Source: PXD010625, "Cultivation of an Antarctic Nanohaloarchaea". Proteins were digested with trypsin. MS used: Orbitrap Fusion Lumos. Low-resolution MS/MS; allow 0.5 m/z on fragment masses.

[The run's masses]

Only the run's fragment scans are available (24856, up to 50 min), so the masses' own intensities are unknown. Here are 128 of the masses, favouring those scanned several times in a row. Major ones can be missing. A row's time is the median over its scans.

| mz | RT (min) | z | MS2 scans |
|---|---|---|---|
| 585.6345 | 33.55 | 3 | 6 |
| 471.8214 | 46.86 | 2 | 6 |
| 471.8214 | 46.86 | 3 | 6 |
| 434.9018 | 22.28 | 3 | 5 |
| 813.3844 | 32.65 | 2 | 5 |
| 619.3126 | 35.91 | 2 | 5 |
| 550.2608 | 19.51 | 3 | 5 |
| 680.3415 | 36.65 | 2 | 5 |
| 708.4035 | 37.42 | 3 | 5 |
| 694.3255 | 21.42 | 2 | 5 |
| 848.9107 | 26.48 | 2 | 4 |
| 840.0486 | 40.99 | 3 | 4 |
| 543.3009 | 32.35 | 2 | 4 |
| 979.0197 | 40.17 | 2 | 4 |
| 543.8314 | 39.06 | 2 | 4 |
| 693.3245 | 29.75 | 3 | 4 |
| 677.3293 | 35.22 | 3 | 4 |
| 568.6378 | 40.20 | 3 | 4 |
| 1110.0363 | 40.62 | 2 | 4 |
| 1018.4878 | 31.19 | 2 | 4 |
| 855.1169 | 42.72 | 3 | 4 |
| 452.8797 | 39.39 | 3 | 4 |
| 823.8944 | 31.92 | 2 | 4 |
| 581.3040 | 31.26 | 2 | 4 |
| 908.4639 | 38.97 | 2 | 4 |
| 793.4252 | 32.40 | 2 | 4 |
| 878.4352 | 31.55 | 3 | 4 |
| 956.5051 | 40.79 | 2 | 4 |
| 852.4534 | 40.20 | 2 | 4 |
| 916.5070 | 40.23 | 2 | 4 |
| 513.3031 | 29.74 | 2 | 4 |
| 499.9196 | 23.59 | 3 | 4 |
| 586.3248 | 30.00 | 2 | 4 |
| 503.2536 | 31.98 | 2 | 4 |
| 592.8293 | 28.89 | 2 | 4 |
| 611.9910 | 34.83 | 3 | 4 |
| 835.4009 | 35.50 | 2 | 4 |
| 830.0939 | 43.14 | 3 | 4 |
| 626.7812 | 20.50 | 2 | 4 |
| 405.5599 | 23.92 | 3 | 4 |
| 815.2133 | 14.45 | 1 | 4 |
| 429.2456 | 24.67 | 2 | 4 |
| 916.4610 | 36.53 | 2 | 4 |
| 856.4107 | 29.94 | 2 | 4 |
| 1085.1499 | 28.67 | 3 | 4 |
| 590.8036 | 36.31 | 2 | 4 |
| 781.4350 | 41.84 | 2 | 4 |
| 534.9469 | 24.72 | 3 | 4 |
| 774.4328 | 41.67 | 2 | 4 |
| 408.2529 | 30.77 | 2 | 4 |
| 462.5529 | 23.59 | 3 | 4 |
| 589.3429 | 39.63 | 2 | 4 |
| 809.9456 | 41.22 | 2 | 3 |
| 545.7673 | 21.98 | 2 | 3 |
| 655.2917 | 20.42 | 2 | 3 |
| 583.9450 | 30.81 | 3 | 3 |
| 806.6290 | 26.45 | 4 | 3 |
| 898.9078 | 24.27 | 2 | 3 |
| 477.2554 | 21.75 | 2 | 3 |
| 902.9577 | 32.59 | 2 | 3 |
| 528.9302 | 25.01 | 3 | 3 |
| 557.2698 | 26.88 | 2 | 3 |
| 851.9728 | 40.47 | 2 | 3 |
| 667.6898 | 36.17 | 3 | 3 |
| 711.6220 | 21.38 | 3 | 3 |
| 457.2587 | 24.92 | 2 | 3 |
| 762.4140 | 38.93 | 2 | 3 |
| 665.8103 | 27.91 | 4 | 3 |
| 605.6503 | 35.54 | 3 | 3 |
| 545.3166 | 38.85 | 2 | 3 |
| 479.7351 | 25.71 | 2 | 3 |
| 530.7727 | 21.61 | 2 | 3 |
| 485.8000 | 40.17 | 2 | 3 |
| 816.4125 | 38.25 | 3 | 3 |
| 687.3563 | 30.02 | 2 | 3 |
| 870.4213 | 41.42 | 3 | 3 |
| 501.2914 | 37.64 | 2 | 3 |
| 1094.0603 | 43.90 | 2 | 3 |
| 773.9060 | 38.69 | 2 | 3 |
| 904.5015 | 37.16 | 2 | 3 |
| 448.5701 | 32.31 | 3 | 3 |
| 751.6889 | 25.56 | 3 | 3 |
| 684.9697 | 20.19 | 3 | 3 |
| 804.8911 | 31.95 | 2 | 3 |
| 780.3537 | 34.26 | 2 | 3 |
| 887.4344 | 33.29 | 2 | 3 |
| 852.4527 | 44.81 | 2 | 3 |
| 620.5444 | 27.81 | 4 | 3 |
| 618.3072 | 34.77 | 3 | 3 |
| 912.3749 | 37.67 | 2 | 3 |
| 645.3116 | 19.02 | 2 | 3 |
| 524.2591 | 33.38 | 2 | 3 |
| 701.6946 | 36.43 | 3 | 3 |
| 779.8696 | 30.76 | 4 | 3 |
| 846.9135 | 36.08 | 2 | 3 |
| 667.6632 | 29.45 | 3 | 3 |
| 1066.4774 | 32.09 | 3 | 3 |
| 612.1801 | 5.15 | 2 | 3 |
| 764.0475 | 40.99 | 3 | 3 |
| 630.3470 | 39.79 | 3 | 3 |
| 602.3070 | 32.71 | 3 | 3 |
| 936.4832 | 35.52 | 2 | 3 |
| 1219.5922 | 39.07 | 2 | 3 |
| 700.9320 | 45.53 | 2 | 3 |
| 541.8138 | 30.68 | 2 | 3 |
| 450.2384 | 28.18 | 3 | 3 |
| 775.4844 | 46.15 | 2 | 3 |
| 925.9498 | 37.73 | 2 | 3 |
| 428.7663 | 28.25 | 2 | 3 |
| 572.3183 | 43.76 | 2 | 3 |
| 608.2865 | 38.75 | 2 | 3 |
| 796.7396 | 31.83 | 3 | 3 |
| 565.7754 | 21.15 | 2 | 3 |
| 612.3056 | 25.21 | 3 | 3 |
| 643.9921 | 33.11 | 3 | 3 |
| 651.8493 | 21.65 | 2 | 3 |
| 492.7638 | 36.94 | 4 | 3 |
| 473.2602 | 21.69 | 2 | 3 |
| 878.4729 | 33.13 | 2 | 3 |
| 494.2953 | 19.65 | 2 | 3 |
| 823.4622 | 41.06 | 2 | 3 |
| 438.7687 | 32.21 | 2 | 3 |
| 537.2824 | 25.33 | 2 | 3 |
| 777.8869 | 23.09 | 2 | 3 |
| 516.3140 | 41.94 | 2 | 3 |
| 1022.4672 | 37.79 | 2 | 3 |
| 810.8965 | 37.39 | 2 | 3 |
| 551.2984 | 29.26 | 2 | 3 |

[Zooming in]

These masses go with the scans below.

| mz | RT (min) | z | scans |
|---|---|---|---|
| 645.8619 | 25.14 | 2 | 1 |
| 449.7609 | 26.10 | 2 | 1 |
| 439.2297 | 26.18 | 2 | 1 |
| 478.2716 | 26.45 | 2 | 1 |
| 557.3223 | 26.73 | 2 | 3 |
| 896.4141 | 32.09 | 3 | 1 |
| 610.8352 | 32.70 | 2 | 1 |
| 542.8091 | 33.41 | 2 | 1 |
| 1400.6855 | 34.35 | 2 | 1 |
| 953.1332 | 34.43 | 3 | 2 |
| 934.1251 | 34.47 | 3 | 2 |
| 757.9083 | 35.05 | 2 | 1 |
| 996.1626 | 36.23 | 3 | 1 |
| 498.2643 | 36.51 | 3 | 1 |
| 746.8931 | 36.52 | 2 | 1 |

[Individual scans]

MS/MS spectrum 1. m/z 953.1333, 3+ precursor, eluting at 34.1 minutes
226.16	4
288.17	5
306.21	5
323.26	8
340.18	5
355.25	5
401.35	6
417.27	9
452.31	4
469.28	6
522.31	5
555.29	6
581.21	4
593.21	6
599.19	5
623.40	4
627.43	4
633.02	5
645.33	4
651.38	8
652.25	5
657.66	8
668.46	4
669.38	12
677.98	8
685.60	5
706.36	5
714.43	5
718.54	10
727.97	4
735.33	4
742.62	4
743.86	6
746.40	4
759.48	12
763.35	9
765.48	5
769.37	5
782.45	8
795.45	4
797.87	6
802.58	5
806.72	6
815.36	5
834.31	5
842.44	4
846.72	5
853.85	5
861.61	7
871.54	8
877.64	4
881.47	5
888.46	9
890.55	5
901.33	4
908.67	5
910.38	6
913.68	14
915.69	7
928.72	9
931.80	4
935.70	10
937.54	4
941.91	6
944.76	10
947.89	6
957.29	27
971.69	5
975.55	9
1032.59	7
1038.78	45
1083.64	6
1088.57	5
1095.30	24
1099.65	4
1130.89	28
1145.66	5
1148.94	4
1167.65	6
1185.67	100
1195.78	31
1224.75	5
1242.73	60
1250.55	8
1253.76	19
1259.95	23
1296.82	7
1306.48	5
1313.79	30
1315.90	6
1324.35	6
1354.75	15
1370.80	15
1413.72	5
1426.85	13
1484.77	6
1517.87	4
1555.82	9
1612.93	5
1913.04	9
Fragment annotation:
288.17	y2
417.27	y3
645.33	y5
759.48	y6
888.46	y7
975.55	y8
1185.67	y10
1313.79	y11
657.66	y11²⁺
1426.85	y12
1612.93	y13
871.54	y14²⁺
928.72	y15²⁺
1913.04	y16
957.29	y16²⁺
1038.78	y17²⁺
1095.30	y18²⁺
1130.89	y19²⁺
1259.95	y21²⁺
340.18	b3
469.28	b4
669.38	b6
782.45	b7
627.43	y5-H2O
1167.65	y10-H2O
1296.82	y11-NH3
452.31	b4-NH3
651.38	b6-H2O
765.48	b7-NH3
Interpretation: NPQEEAIYGNEE(cam)IKPLSENLDELR (65%)

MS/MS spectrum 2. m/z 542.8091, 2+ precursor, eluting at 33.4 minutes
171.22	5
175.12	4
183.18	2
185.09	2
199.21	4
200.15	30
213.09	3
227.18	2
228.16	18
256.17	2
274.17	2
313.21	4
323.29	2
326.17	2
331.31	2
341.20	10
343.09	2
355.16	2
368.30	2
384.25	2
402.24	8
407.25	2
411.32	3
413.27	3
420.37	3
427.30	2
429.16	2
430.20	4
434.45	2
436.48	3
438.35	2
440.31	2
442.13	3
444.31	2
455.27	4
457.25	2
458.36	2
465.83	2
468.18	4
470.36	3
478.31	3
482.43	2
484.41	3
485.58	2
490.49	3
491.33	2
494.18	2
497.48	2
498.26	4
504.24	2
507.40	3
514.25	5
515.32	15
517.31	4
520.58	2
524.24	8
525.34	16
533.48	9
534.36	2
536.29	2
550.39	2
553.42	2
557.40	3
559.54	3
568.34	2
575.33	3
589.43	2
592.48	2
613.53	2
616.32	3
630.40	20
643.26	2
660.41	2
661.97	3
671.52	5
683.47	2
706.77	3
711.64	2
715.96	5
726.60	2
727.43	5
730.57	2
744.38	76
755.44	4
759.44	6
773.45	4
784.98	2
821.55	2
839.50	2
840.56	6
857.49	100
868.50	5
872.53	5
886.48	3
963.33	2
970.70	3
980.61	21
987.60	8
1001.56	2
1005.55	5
Fragment annotation:
175.12	y1
274.17	y2
402.24	y3
515.32	y4
630.40	y5
744.38	y6
857.49	y7
228.16	b2
341.20	b3
455.27	b4
683.47	b6
256.17	y2-H2O
384.25	y3-H2O
498.26	y4-NH3
839.50	y7-H2O
323.29	b3-H2O
200.15	a2
313.21	a3
427.30	a4
533.48	precursor-H2O²⁺
Interpretation: NLLNDIQVR (99%)

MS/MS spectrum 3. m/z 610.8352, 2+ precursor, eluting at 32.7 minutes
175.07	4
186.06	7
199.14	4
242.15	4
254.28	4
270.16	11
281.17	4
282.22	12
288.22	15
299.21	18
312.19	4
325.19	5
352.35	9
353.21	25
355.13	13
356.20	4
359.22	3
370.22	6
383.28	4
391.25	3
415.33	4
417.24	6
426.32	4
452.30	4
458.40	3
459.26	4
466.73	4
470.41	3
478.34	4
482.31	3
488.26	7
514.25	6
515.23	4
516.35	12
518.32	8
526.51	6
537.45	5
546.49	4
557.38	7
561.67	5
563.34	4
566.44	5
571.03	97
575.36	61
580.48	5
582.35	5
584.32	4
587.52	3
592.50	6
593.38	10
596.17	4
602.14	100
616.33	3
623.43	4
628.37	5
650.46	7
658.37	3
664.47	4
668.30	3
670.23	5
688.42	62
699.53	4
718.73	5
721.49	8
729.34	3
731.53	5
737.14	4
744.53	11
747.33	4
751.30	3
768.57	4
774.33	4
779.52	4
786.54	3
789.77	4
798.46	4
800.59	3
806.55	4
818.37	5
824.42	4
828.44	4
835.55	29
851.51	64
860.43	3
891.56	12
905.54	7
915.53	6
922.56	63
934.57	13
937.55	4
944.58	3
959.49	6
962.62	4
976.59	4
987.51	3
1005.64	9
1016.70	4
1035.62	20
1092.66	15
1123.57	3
Fragment annotation:
175.07	y1
288.22	y2
417.24	y3
518.32	y4
575.36	y5
688.42	y6
851.51	y7
922.56	y8
1035.62	y9
1092.66	y10
186.06	b2
299.21	b3
370.22	b4
270.16	y2-H2O
557.38	y5-H2O
281.17	b3-H2O
282.22	b3-NH3
352.35	b4-H2O
353.21	b4-NH3
516.35	b5-NH3
628.37	b6-H2O
786.54	b8-H2O
915.53	b9-H2O
602.14	precursor-H2O²⁺
Interpretation: QGLAYLGTEIR (99%)

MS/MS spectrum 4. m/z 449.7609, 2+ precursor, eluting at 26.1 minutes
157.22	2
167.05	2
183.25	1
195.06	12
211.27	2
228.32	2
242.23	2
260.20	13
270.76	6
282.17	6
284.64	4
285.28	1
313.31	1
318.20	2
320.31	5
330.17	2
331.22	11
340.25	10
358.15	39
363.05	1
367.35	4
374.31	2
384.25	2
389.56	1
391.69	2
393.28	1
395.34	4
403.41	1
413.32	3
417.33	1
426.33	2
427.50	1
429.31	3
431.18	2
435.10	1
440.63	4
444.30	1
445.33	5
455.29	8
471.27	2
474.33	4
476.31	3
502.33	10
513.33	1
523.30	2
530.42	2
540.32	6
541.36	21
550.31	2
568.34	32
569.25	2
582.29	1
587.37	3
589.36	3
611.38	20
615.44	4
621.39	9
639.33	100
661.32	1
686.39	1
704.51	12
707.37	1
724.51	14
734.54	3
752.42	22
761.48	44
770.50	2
Fragment annotation:
260.20	y2
331.22	y3
541.36	y5
704.51	y6
761.48	y7
195.06	b2
358.15	b3
455.29	b4
568.34	b5
639.33	b6
752.42	b7
242.23	y2-H2O
340.25	b3-H2O
550.31	b5-H2O
621.39	b6-H2O
734.54	b7-H2O
167.05	a2
540.32	a5
611.38	a6
724.51	a7
569.25	b5 13C
Interpretation: HGYPIAIK (99%)

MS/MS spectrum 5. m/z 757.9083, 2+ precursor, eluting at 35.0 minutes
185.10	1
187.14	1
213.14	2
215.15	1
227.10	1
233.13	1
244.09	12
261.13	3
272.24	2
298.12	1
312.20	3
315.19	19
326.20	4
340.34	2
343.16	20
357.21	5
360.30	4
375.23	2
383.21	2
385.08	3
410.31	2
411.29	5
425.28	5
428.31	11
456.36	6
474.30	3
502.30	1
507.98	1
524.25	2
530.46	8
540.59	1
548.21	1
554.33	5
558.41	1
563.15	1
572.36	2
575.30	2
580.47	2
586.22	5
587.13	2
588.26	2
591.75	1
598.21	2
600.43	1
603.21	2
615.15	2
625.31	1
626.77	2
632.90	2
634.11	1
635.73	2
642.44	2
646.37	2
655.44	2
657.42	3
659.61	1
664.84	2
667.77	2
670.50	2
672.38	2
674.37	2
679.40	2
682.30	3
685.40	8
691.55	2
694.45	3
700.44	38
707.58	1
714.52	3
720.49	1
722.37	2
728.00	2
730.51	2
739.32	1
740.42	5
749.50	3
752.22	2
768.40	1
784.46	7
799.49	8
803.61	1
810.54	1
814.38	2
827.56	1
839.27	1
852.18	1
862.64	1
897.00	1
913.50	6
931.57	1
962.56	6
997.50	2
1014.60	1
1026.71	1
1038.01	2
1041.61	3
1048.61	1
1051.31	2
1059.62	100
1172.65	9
Fragment annotation:
474.30	y4
700.44	y6
799.49	y7
962.56	y8
1059.62	y9
530.46	y9²⁺
1172.65	y10
244.09	b3
343.16	b4
357.21	y3-H2O
326.20	b4-NH3
315.19	a4
428.31	a5
Interpretation: AGDVIPYVPEVVEK (99%)

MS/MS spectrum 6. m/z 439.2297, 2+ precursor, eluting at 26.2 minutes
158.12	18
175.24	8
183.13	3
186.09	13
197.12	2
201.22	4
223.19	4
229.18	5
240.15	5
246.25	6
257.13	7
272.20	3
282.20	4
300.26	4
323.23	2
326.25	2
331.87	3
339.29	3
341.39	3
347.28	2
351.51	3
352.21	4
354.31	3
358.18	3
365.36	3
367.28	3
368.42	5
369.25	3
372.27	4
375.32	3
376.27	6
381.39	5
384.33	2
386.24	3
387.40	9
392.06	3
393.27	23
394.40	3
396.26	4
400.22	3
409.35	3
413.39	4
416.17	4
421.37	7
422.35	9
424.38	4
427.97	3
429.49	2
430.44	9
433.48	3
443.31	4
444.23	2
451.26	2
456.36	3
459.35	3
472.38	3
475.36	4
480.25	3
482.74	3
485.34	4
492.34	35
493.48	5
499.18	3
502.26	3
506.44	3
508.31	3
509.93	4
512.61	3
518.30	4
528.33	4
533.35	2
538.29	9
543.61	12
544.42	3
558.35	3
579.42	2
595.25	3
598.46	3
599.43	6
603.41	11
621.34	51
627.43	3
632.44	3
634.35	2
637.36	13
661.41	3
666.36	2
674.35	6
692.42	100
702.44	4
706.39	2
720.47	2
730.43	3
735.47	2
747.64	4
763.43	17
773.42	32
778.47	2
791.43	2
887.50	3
Fragment annotation:
175.24	y1
246.25	y2
393.27	y3
492.34	y4
621.34	y5
692.42	y6
763.43	y7
186.09	b2
257.13	b3
386.24	b4
485.34	b5
632.44	b6
376.27	y3-NH3
603.41	y5-H2O
674.35	y6-H2O
240.15	b3-NH3
158.12	a2 or y1-NH3
430.44	precursor-H2O²⁺
394.40	y3 13C
493.48	y4 13C
Interpretation: NAAEVFAR (99%)

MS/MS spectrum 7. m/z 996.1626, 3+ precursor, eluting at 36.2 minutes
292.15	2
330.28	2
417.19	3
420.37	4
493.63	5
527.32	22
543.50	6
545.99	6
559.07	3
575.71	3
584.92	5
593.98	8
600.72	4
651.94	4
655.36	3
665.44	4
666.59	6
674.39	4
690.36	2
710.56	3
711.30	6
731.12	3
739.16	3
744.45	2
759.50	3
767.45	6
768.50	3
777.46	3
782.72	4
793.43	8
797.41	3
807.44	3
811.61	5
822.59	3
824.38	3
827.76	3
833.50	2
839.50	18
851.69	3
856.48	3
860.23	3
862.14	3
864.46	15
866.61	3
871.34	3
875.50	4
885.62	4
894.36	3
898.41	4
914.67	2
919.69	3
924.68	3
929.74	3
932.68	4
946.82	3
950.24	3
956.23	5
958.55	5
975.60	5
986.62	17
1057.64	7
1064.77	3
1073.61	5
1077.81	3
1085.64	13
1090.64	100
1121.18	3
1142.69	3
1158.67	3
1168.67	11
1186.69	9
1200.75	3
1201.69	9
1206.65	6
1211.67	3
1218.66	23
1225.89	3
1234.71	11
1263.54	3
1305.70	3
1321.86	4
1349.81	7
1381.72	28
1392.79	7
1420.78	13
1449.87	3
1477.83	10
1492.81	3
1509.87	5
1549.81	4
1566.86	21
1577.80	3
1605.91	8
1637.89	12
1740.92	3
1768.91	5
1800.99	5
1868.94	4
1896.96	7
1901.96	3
Fragment annotation:
665.44	y5
793.43	y6
864.46	y7
1090.64	y9
1218.66	y10
1381.72	y11
1509.87	y12
1566.86	y13
1637.89	y14
1800.99	y15
1901.96	y16
527.32	b5
839.50	b9
986.62	b10
1085.64	b11
1186.69	b12
593.98	b12²⁺
1349.81	b13
1420.78	b14
1477.83	b15
1605.91	b16
1768.91	b17
1896.96	b18
975.60	y8-H2O
1073.61	y9-NH3
1200.75	y10-H2O
1201.69	y10-NH3
1492.81	y12-NH3
1549.81	y13-NH3
1168.67	b12-H2O
1057.64	a11
Interpretation: GRVVDPSGAFVTYAGQYQPEAQTFLER (98%)

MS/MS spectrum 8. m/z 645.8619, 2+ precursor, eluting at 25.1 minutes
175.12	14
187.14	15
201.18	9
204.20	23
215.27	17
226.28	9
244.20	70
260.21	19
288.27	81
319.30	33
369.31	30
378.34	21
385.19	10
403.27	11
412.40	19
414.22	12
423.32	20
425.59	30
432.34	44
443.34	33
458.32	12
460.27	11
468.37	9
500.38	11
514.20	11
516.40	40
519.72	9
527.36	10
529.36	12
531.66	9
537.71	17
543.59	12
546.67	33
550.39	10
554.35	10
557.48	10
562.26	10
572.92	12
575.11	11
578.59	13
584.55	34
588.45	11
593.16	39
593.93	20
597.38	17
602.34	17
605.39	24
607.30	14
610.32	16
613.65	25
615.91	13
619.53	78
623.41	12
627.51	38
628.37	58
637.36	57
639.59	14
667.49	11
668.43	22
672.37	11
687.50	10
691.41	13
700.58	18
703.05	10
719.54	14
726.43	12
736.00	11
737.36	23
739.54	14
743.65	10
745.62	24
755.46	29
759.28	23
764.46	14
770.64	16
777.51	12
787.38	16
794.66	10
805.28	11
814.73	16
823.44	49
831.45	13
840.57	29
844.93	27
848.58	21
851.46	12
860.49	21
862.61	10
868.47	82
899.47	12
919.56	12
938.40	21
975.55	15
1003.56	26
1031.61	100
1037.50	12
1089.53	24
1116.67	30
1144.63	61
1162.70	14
Fragment annotation:
260.21	y2
423.32	y3
623.41	y5
848.58	y7
443.34	b4
668.43	b6
755.46	b7
868.47	b8
1031.61	b9
516.40	b9²⁺
1144.63	b10
605.39	y5-H2O
851.46	b8-NH3
Interpretation: RASQPQSIYLK (75%)

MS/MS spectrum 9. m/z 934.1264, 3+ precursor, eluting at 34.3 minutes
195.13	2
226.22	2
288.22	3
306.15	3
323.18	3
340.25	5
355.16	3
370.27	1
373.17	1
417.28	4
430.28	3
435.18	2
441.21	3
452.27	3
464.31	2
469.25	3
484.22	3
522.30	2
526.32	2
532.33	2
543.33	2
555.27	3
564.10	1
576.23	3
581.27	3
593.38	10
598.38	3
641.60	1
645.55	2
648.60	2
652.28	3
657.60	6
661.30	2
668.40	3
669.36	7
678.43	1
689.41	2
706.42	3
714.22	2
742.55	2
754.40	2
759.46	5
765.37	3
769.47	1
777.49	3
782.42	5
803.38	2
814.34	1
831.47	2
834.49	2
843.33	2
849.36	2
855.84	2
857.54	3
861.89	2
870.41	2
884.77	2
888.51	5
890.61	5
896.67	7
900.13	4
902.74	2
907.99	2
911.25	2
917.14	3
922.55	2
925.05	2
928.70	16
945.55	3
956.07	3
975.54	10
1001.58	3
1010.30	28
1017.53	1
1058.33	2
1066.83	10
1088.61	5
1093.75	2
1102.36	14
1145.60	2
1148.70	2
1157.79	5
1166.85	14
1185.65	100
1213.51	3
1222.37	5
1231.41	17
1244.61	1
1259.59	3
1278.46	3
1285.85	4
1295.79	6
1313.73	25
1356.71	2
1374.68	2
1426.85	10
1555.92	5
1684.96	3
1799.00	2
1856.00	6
Fragment annotation:
288.22	y2
417.28	y3
759.46	y6
888.51	y7
975.54	y8
1088.61	y9
1185.65	y10
593.38	y10²⁺
1313.73	y11
657.60	y11²⁺
1426.85	y12
1555.92	y13
1684.96	y14
1799.00	y15
900.13	y15²⁺
1856.00	y16
928.70	y16²⁺
1010.30	y17²⁺
1066.83	y18²⁺
1102.36	y19²⁺
1166.85	y20²⁺
1231.41	y21²⁺
340.25	b3
469.25	b4
598.38	b5
669.36	b6
782.42	b7
945.55	b8
1374.68	b12
452.27	b4-NH3
581.27	b5-NH3
652.28	b6-NH3
765.37	b7-NH3
Interpretation: NPQEEAIYGNEEIKPLSENLDELR (99%)

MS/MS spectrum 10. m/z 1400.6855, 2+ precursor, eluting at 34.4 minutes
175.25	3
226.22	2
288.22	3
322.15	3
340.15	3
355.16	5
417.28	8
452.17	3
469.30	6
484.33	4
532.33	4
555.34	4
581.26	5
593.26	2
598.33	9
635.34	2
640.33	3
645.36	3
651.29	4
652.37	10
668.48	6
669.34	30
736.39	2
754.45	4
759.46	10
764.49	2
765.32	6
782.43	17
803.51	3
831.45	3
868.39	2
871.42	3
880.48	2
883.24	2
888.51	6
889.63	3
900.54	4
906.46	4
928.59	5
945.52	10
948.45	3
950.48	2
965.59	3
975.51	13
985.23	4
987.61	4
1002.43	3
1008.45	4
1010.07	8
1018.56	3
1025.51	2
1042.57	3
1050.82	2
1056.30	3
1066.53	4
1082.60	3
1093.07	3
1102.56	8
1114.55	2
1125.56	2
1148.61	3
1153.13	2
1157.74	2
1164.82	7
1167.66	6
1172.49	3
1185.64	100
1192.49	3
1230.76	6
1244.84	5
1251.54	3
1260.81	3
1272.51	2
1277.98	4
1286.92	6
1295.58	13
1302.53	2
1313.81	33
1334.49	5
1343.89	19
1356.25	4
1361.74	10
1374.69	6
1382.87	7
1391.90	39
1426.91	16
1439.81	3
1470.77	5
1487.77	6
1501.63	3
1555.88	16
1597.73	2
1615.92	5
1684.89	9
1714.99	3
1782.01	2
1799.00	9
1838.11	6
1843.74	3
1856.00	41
The same neutral mass as scan 9, in a different charge state and at about the same time. Shared peaks include that scan's y10, y11, y12, y13, y14, y15, y16 and y17²⁺.
Fragment annotation:
175.25	y1
288.22	y2
417.28	y3
532.33	y4
645.36	y5
759.46	y6
888.51	y7
975.51	y8
1185.64	y10
1313.81	y11
1426.91	y12
1555.88	y13
1684.89	y14
1799.00	y15
1856.00	y16
1010.07	y17²⁺
1295.58	y22²⁺
1343.89	y23²⁺
340.15	b3
469.30	b4
598.33	b5
669.34	b6
782.43	b7
945.52	b8
1002.43	b9
1374.69	b12
1487.77	b13
1615.92	b14
871.42	y7-NH3
1167.66	y10-H2O
1782.01	y15-NH3
322.15	b3-H2O
452.17	b4-NH3
581.26	b5-NH3
651.29	b6-H2O
652.37	b6-NH3
764.49	b7-H2O
765.32	b7-NH3
1470.77	b13-NH3
1597.73	b14-H2O
754.45	a7
1391.90	precursor-H2O²⁺
889.63	y7 13C
Interpretation: NPQEEAIYGNEEIKPLSENLDELR (99%)

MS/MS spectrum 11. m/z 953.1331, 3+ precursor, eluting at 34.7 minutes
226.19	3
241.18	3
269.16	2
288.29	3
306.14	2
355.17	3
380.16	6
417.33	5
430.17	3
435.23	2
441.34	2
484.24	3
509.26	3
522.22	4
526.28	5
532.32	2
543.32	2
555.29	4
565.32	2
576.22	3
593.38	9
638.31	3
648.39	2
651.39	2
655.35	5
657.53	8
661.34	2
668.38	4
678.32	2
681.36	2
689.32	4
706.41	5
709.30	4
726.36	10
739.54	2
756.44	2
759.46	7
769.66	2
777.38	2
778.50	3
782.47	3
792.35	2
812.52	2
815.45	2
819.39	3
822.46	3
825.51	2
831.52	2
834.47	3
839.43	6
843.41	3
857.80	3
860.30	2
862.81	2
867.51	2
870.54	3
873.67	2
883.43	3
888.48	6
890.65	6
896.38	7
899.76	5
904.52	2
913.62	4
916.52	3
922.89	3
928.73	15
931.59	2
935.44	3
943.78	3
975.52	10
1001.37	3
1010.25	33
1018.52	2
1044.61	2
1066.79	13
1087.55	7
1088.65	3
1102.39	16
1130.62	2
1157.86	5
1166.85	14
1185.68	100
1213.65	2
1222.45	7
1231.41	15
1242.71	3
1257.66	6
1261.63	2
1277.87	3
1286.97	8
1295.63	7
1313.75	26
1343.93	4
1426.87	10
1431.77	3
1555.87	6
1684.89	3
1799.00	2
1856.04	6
Relative to scan 9, this peptide measures about 57.02 Da heavier. Shared peaks include that scan's y15, y16, y16²⁺, y17²⁺, y18²⁺, y19²⁺, y20²⁺ and y21²⁺. Shifted by that mass: that scan's b4 to 526.28, b5 to 655.35, b6 to 726.36, b7 to 839.43, b12 to 1431.77.
Fragment annotation:
288.29	y2
417.33	y3
532.32	y4
759.46	y6
888.48	y7
975.52	y8
1185.68	y10
593.38	y10²⁺
1313.75	y11
1426.87	y12
1555.87	y13
1684.89	y14
1799.00	y15
1856.04	y16
928.73	y16²⁺
1010.25	y17²⁺
1066.79	y18²⁺
1102.39	y19²⁺
1166.85	y20²⁺
1231.41	y21²⁺
1343.93	y23²⁺
269.16	b2
526.28	b4
655.35	b5
726.36	b6
839.43	b7
1431.77	b12
870.54	y7-H2O
509.26	b4-NH3
638.31	b5-NH3
709.30	b6-NH3
822.46	b7-NH3
241.18	a2
Interpretation: (cam)-NPQEEAIYGNEEIKPLSENLDELR (70%); NPQE(cam)EAIYGNEEIKPLSENLDELR (5%)
The fragments leave the site open.

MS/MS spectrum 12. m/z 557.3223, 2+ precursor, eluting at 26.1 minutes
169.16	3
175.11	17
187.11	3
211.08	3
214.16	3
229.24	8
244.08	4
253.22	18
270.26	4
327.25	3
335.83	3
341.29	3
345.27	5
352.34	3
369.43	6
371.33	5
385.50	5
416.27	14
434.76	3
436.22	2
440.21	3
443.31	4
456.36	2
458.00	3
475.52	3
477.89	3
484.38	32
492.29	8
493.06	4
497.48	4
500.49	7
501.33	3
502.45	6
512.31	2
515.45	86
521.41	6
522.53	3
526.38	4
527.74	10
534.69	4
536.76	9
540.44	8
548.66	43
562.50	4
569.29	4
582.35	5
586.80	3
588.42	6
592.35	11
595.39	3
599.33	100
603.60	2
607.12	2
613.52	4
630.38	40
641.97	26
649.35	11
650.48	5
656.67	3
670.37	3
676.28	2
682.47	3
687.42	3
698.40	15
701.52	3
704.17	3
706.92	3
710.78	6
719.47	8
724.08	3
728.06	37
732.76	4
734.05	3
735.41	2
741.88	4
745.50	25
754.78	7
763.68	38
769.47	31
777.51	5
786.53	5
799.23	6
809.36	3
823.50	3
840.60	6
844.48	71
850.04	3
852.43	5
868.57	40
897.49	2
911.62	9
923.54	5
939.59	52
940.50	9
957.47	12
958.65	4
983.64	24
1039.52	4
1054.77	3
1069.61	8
Fragment annotation:
175.11	y1
345.27	y3
416.27	y4
515.45	y5
630.38	y6
745.50	y7
844.48	y8
270.26	b2
369.43	b3
484.38	b4
599.33	b5
698.40	b6
769.47	b7
868.57	b8
939.59	b9
229.24	y2-NH3
327.25	y3-H2O
983.64	y9-NH3
253.22	b2-NH3
352.34	b3-NH3
582.35	b5-NH3
341.29	a3
456.36	a4
548.66	precursor-H2O²⁺
940.50	b9 13C
Interpretation: IRVDDVAVAR (99%)

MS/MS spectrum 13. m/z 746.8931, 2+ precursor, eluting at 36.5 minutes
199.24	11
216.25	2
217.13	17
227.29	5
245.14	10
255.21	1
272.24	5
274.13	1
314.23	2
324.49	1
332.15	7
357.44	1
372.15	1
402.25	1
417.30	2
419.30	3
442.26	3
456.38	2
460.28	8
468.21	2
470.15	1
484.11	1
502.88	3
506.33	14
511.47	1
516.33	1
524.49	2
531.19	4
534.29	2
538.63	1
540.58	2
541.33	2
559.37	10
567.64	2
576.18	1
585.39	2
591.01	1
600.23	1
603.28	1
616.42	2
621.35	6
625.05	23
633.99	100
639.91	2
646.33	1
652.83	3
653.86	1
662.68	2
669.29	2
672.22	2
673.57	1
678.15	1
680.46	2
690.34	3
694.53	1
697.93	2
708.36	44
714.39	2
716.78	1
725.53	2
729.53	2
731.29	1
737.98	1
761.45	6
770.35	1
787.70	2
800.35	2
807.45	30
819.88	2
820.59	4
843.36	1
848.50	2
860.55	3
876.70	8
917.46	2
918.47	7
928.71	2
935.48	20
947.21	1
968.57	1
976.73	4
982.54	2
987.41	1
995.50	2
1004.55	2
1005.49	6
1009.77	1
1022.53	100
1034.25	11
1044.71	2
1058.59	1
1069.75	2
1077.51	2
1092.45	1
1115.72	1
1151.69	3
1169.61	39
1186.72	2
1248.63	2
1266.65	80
Fragment annotation:
272.24	y2
419.30	y3
506.33	y4
621.35	y5
708.36	y6
807.45	y7
935.48	y8
468.21	y8²⁺
1022.53	y9
1169.61	y10
1266.65	y11
633.99	y11²⁺
227.29	b2
917.46	y8-H2O
918.47	y8-NH3
1004.55	y9-H2O
1005.49	y9-NH3
1151.69	y10-H2O
1248.63	y11-H2O
625.05	y11-H2O²⁺
541.33	b5-NH3
199.24	a2
Interpretation: LIPFSQVSDSFPR (99%)

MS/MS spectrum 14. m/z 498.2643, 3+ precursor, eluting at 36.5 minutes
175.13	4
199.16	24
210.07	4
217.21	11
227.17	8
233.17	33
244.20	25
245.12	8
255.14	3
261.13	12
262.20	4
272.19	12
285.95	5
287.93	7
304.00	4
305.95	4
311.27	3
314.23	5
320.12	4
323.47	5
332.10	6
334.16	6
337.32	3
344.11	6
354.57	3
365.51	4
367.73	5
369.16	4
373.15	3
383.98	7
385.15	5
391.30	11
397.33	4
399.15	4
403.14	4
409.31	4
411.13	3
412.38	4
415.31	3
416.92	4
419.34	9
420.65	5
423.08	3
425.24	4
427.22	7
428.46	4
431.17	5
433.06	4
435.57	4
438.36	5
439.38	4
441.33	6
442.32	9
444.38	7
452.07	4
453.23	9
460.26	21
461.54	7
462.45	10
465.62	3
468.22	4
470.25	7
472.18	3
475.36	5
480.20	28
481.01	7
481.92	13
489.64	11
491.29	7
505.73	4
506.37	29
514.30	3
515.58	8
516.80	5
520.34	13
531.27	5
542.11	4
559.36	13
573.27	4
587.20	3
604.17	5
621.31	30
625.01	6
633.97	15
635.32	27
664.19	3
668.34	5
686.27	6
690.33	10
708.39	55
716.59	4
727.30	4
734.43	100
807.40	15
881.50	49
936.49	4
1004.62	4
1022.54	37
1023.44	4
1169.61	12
The same neutral mass as scan 13, at another charge and at about the same time. The peaks in common include that scan's y3, y4, y5, y6, y7, y9, y10 and y11²⁺.
Fragment annotation:
175.13	y1
272.19	y2
419.34	y3
506.37	y4
621.31	y5
708.39	y6
807.40	y7
1022.54	y9
1169.61	y10
633.97	y11²⁺
227.17	b2
255.14	y2-NH3
453.23	b4-H2O
199.16	a2
690.33	y12²⁺ or y6-H2O
1023.44	y9 13C
Interpretation: LIPFSQVSDSFPR (99%)

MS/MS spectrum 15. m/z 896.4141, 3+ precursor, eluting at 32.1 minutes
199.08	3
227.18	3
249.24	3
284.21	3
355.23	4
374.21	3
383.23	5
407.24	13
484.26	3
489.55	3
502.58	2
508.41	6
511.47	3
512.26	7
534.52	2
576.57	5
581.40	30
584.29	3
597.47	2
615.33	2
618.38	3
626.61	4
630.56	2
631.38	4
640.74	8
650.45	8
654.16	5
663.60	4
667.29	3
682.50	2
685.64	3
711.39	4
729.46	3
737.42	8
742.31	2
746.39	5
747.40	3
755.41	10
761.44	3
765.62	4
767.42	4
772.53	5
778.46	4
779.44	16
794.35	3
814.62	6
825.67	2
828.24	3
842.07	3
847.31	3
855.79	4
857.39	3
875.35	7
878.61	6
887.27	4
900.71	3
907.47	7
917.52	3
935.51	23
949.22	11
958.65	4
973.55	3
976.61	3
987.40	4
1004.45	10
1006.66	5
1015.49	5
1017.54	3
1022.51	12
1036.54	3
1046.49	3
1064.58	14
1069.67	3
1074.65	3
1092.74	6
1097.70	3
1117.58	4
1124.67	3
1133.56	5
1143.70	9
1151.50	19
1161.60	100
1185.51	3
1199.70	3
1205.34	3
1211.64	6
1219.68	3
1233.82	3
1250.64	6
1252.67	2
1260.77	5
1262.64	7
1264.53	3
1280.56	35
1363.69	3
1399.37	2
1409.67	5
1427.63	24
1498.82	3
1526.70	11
Fragment annotation:
407.24	y3
508.41	y4
650.45	y6
779.44	y7
878.61	y8
935.51	y9
1064.58	y10
1161.60	y11
581.40	y11²⁺
1260.77	y12
778.46	b6
907.47	b7
1022.51	b8
1151.50	b9
1280.56	b10
1427.63	b11
1526.70	b12
917.52	y9-H2O
1143.70	y11-H2O
1409.67	b11-H2O
249.24	a2
Interpretation: YLKEEDEDEEFVPEGVEAATPYK (99%)

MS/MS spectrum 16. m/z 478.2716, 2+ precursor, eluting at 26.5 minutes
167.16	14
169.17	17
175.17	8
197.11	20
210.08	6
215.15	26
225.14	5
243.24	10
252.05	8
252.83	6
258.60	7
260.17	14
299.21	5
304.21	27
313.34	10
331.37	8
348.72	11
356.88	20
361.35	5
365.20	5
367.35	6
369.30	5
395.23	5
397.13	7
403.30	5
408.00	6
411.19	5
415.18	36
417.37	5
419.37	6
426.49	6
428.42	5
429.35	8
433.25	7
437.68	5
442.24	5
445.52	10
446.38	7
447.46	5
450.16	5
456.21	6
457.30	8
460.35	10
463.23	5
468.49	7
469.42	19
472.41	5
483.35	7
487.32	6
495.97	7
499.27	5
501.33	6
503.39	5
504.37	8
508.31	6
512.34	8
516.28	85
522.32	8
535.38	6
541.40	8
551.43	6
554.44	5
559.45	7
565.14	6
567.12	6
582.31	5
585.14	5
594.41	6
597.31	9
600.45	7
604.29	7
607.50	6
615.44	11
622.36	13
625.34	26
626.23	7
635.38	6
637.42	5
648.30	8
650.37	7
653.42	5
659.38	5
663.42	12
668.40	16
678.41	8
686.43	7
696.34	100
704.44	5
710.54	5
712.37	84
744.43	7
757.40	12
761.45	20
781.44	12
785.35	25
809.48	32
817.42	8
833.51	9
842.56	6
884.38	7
Relative to scan 4, this peptide measures about 57.02 Da heavier. The peaks in common include scan 4's y2, y5, y6 and y7. Shifted by that mass: that scan's b2 to 252.05, b3 to 415.18, b5 to 625.34, b6 to 696.34, b7 to 809.48.
Fragment annotation:
260.17	y2
541.40	y5
704.44	y6
761.45	y7
252.05	b2
415.18	b3
625.34	b5
696.34	b6
348.72	b6²⁺
809.48	b7
243.24	y2-NH3
744.43	y7-NH3
397.13	b3-H2O
678.41	b6-H2O
167.16	a1
597.31	a5
781.44	a7
313.34	b5²⁺ or y3-H2O
469.42	precursor-H2O²⁺
626.23	b5 13C
Interpretation: H(cam)GYPIAIK (70%); (cam)-HGYPIAIK (15%)
The fragments leave the site open.

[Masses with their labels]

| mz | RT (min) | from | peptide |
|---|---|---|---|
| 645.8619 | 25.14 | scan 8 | RASQPQSIYLK (uncertain) |
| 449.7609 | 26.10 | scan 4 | HGYPIAIK |
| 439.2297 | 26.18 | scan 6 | NAAEVFAR |
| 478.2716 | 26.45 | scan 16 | H(cam)GYPIAIK (site uncertain) |
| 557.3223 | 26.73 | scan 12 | IRVDDVAVAR |
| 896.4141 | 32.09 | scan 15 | YLKEEDEDEEFVPEGVEAATPYK |
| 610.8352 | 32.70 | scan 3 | QGLAYLGTEIR |
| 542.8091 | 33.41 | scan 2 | NLLNDIQVR |
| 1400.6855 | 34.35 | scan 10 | NPQEEAIYGNEEIKPLSENLDELR |
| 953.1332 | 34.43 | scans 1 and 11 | (cam)-NPQEEAIYGNEEIKPLSENLDELR (uncertain) |
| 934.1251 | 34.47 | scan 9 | NPQEEAIYGNEEIKPLSENLDELR |
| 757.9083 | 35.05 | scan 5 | AGDVIPYVPEVVEK |
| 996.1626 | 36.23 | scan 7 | GRVVDPSGAFVTYAGQYQPEAQTFLER |
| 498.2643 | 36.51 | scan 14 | LIPFSQVSDSFPR |
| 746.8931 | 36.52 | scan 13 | LIPFSQVSDSFPR |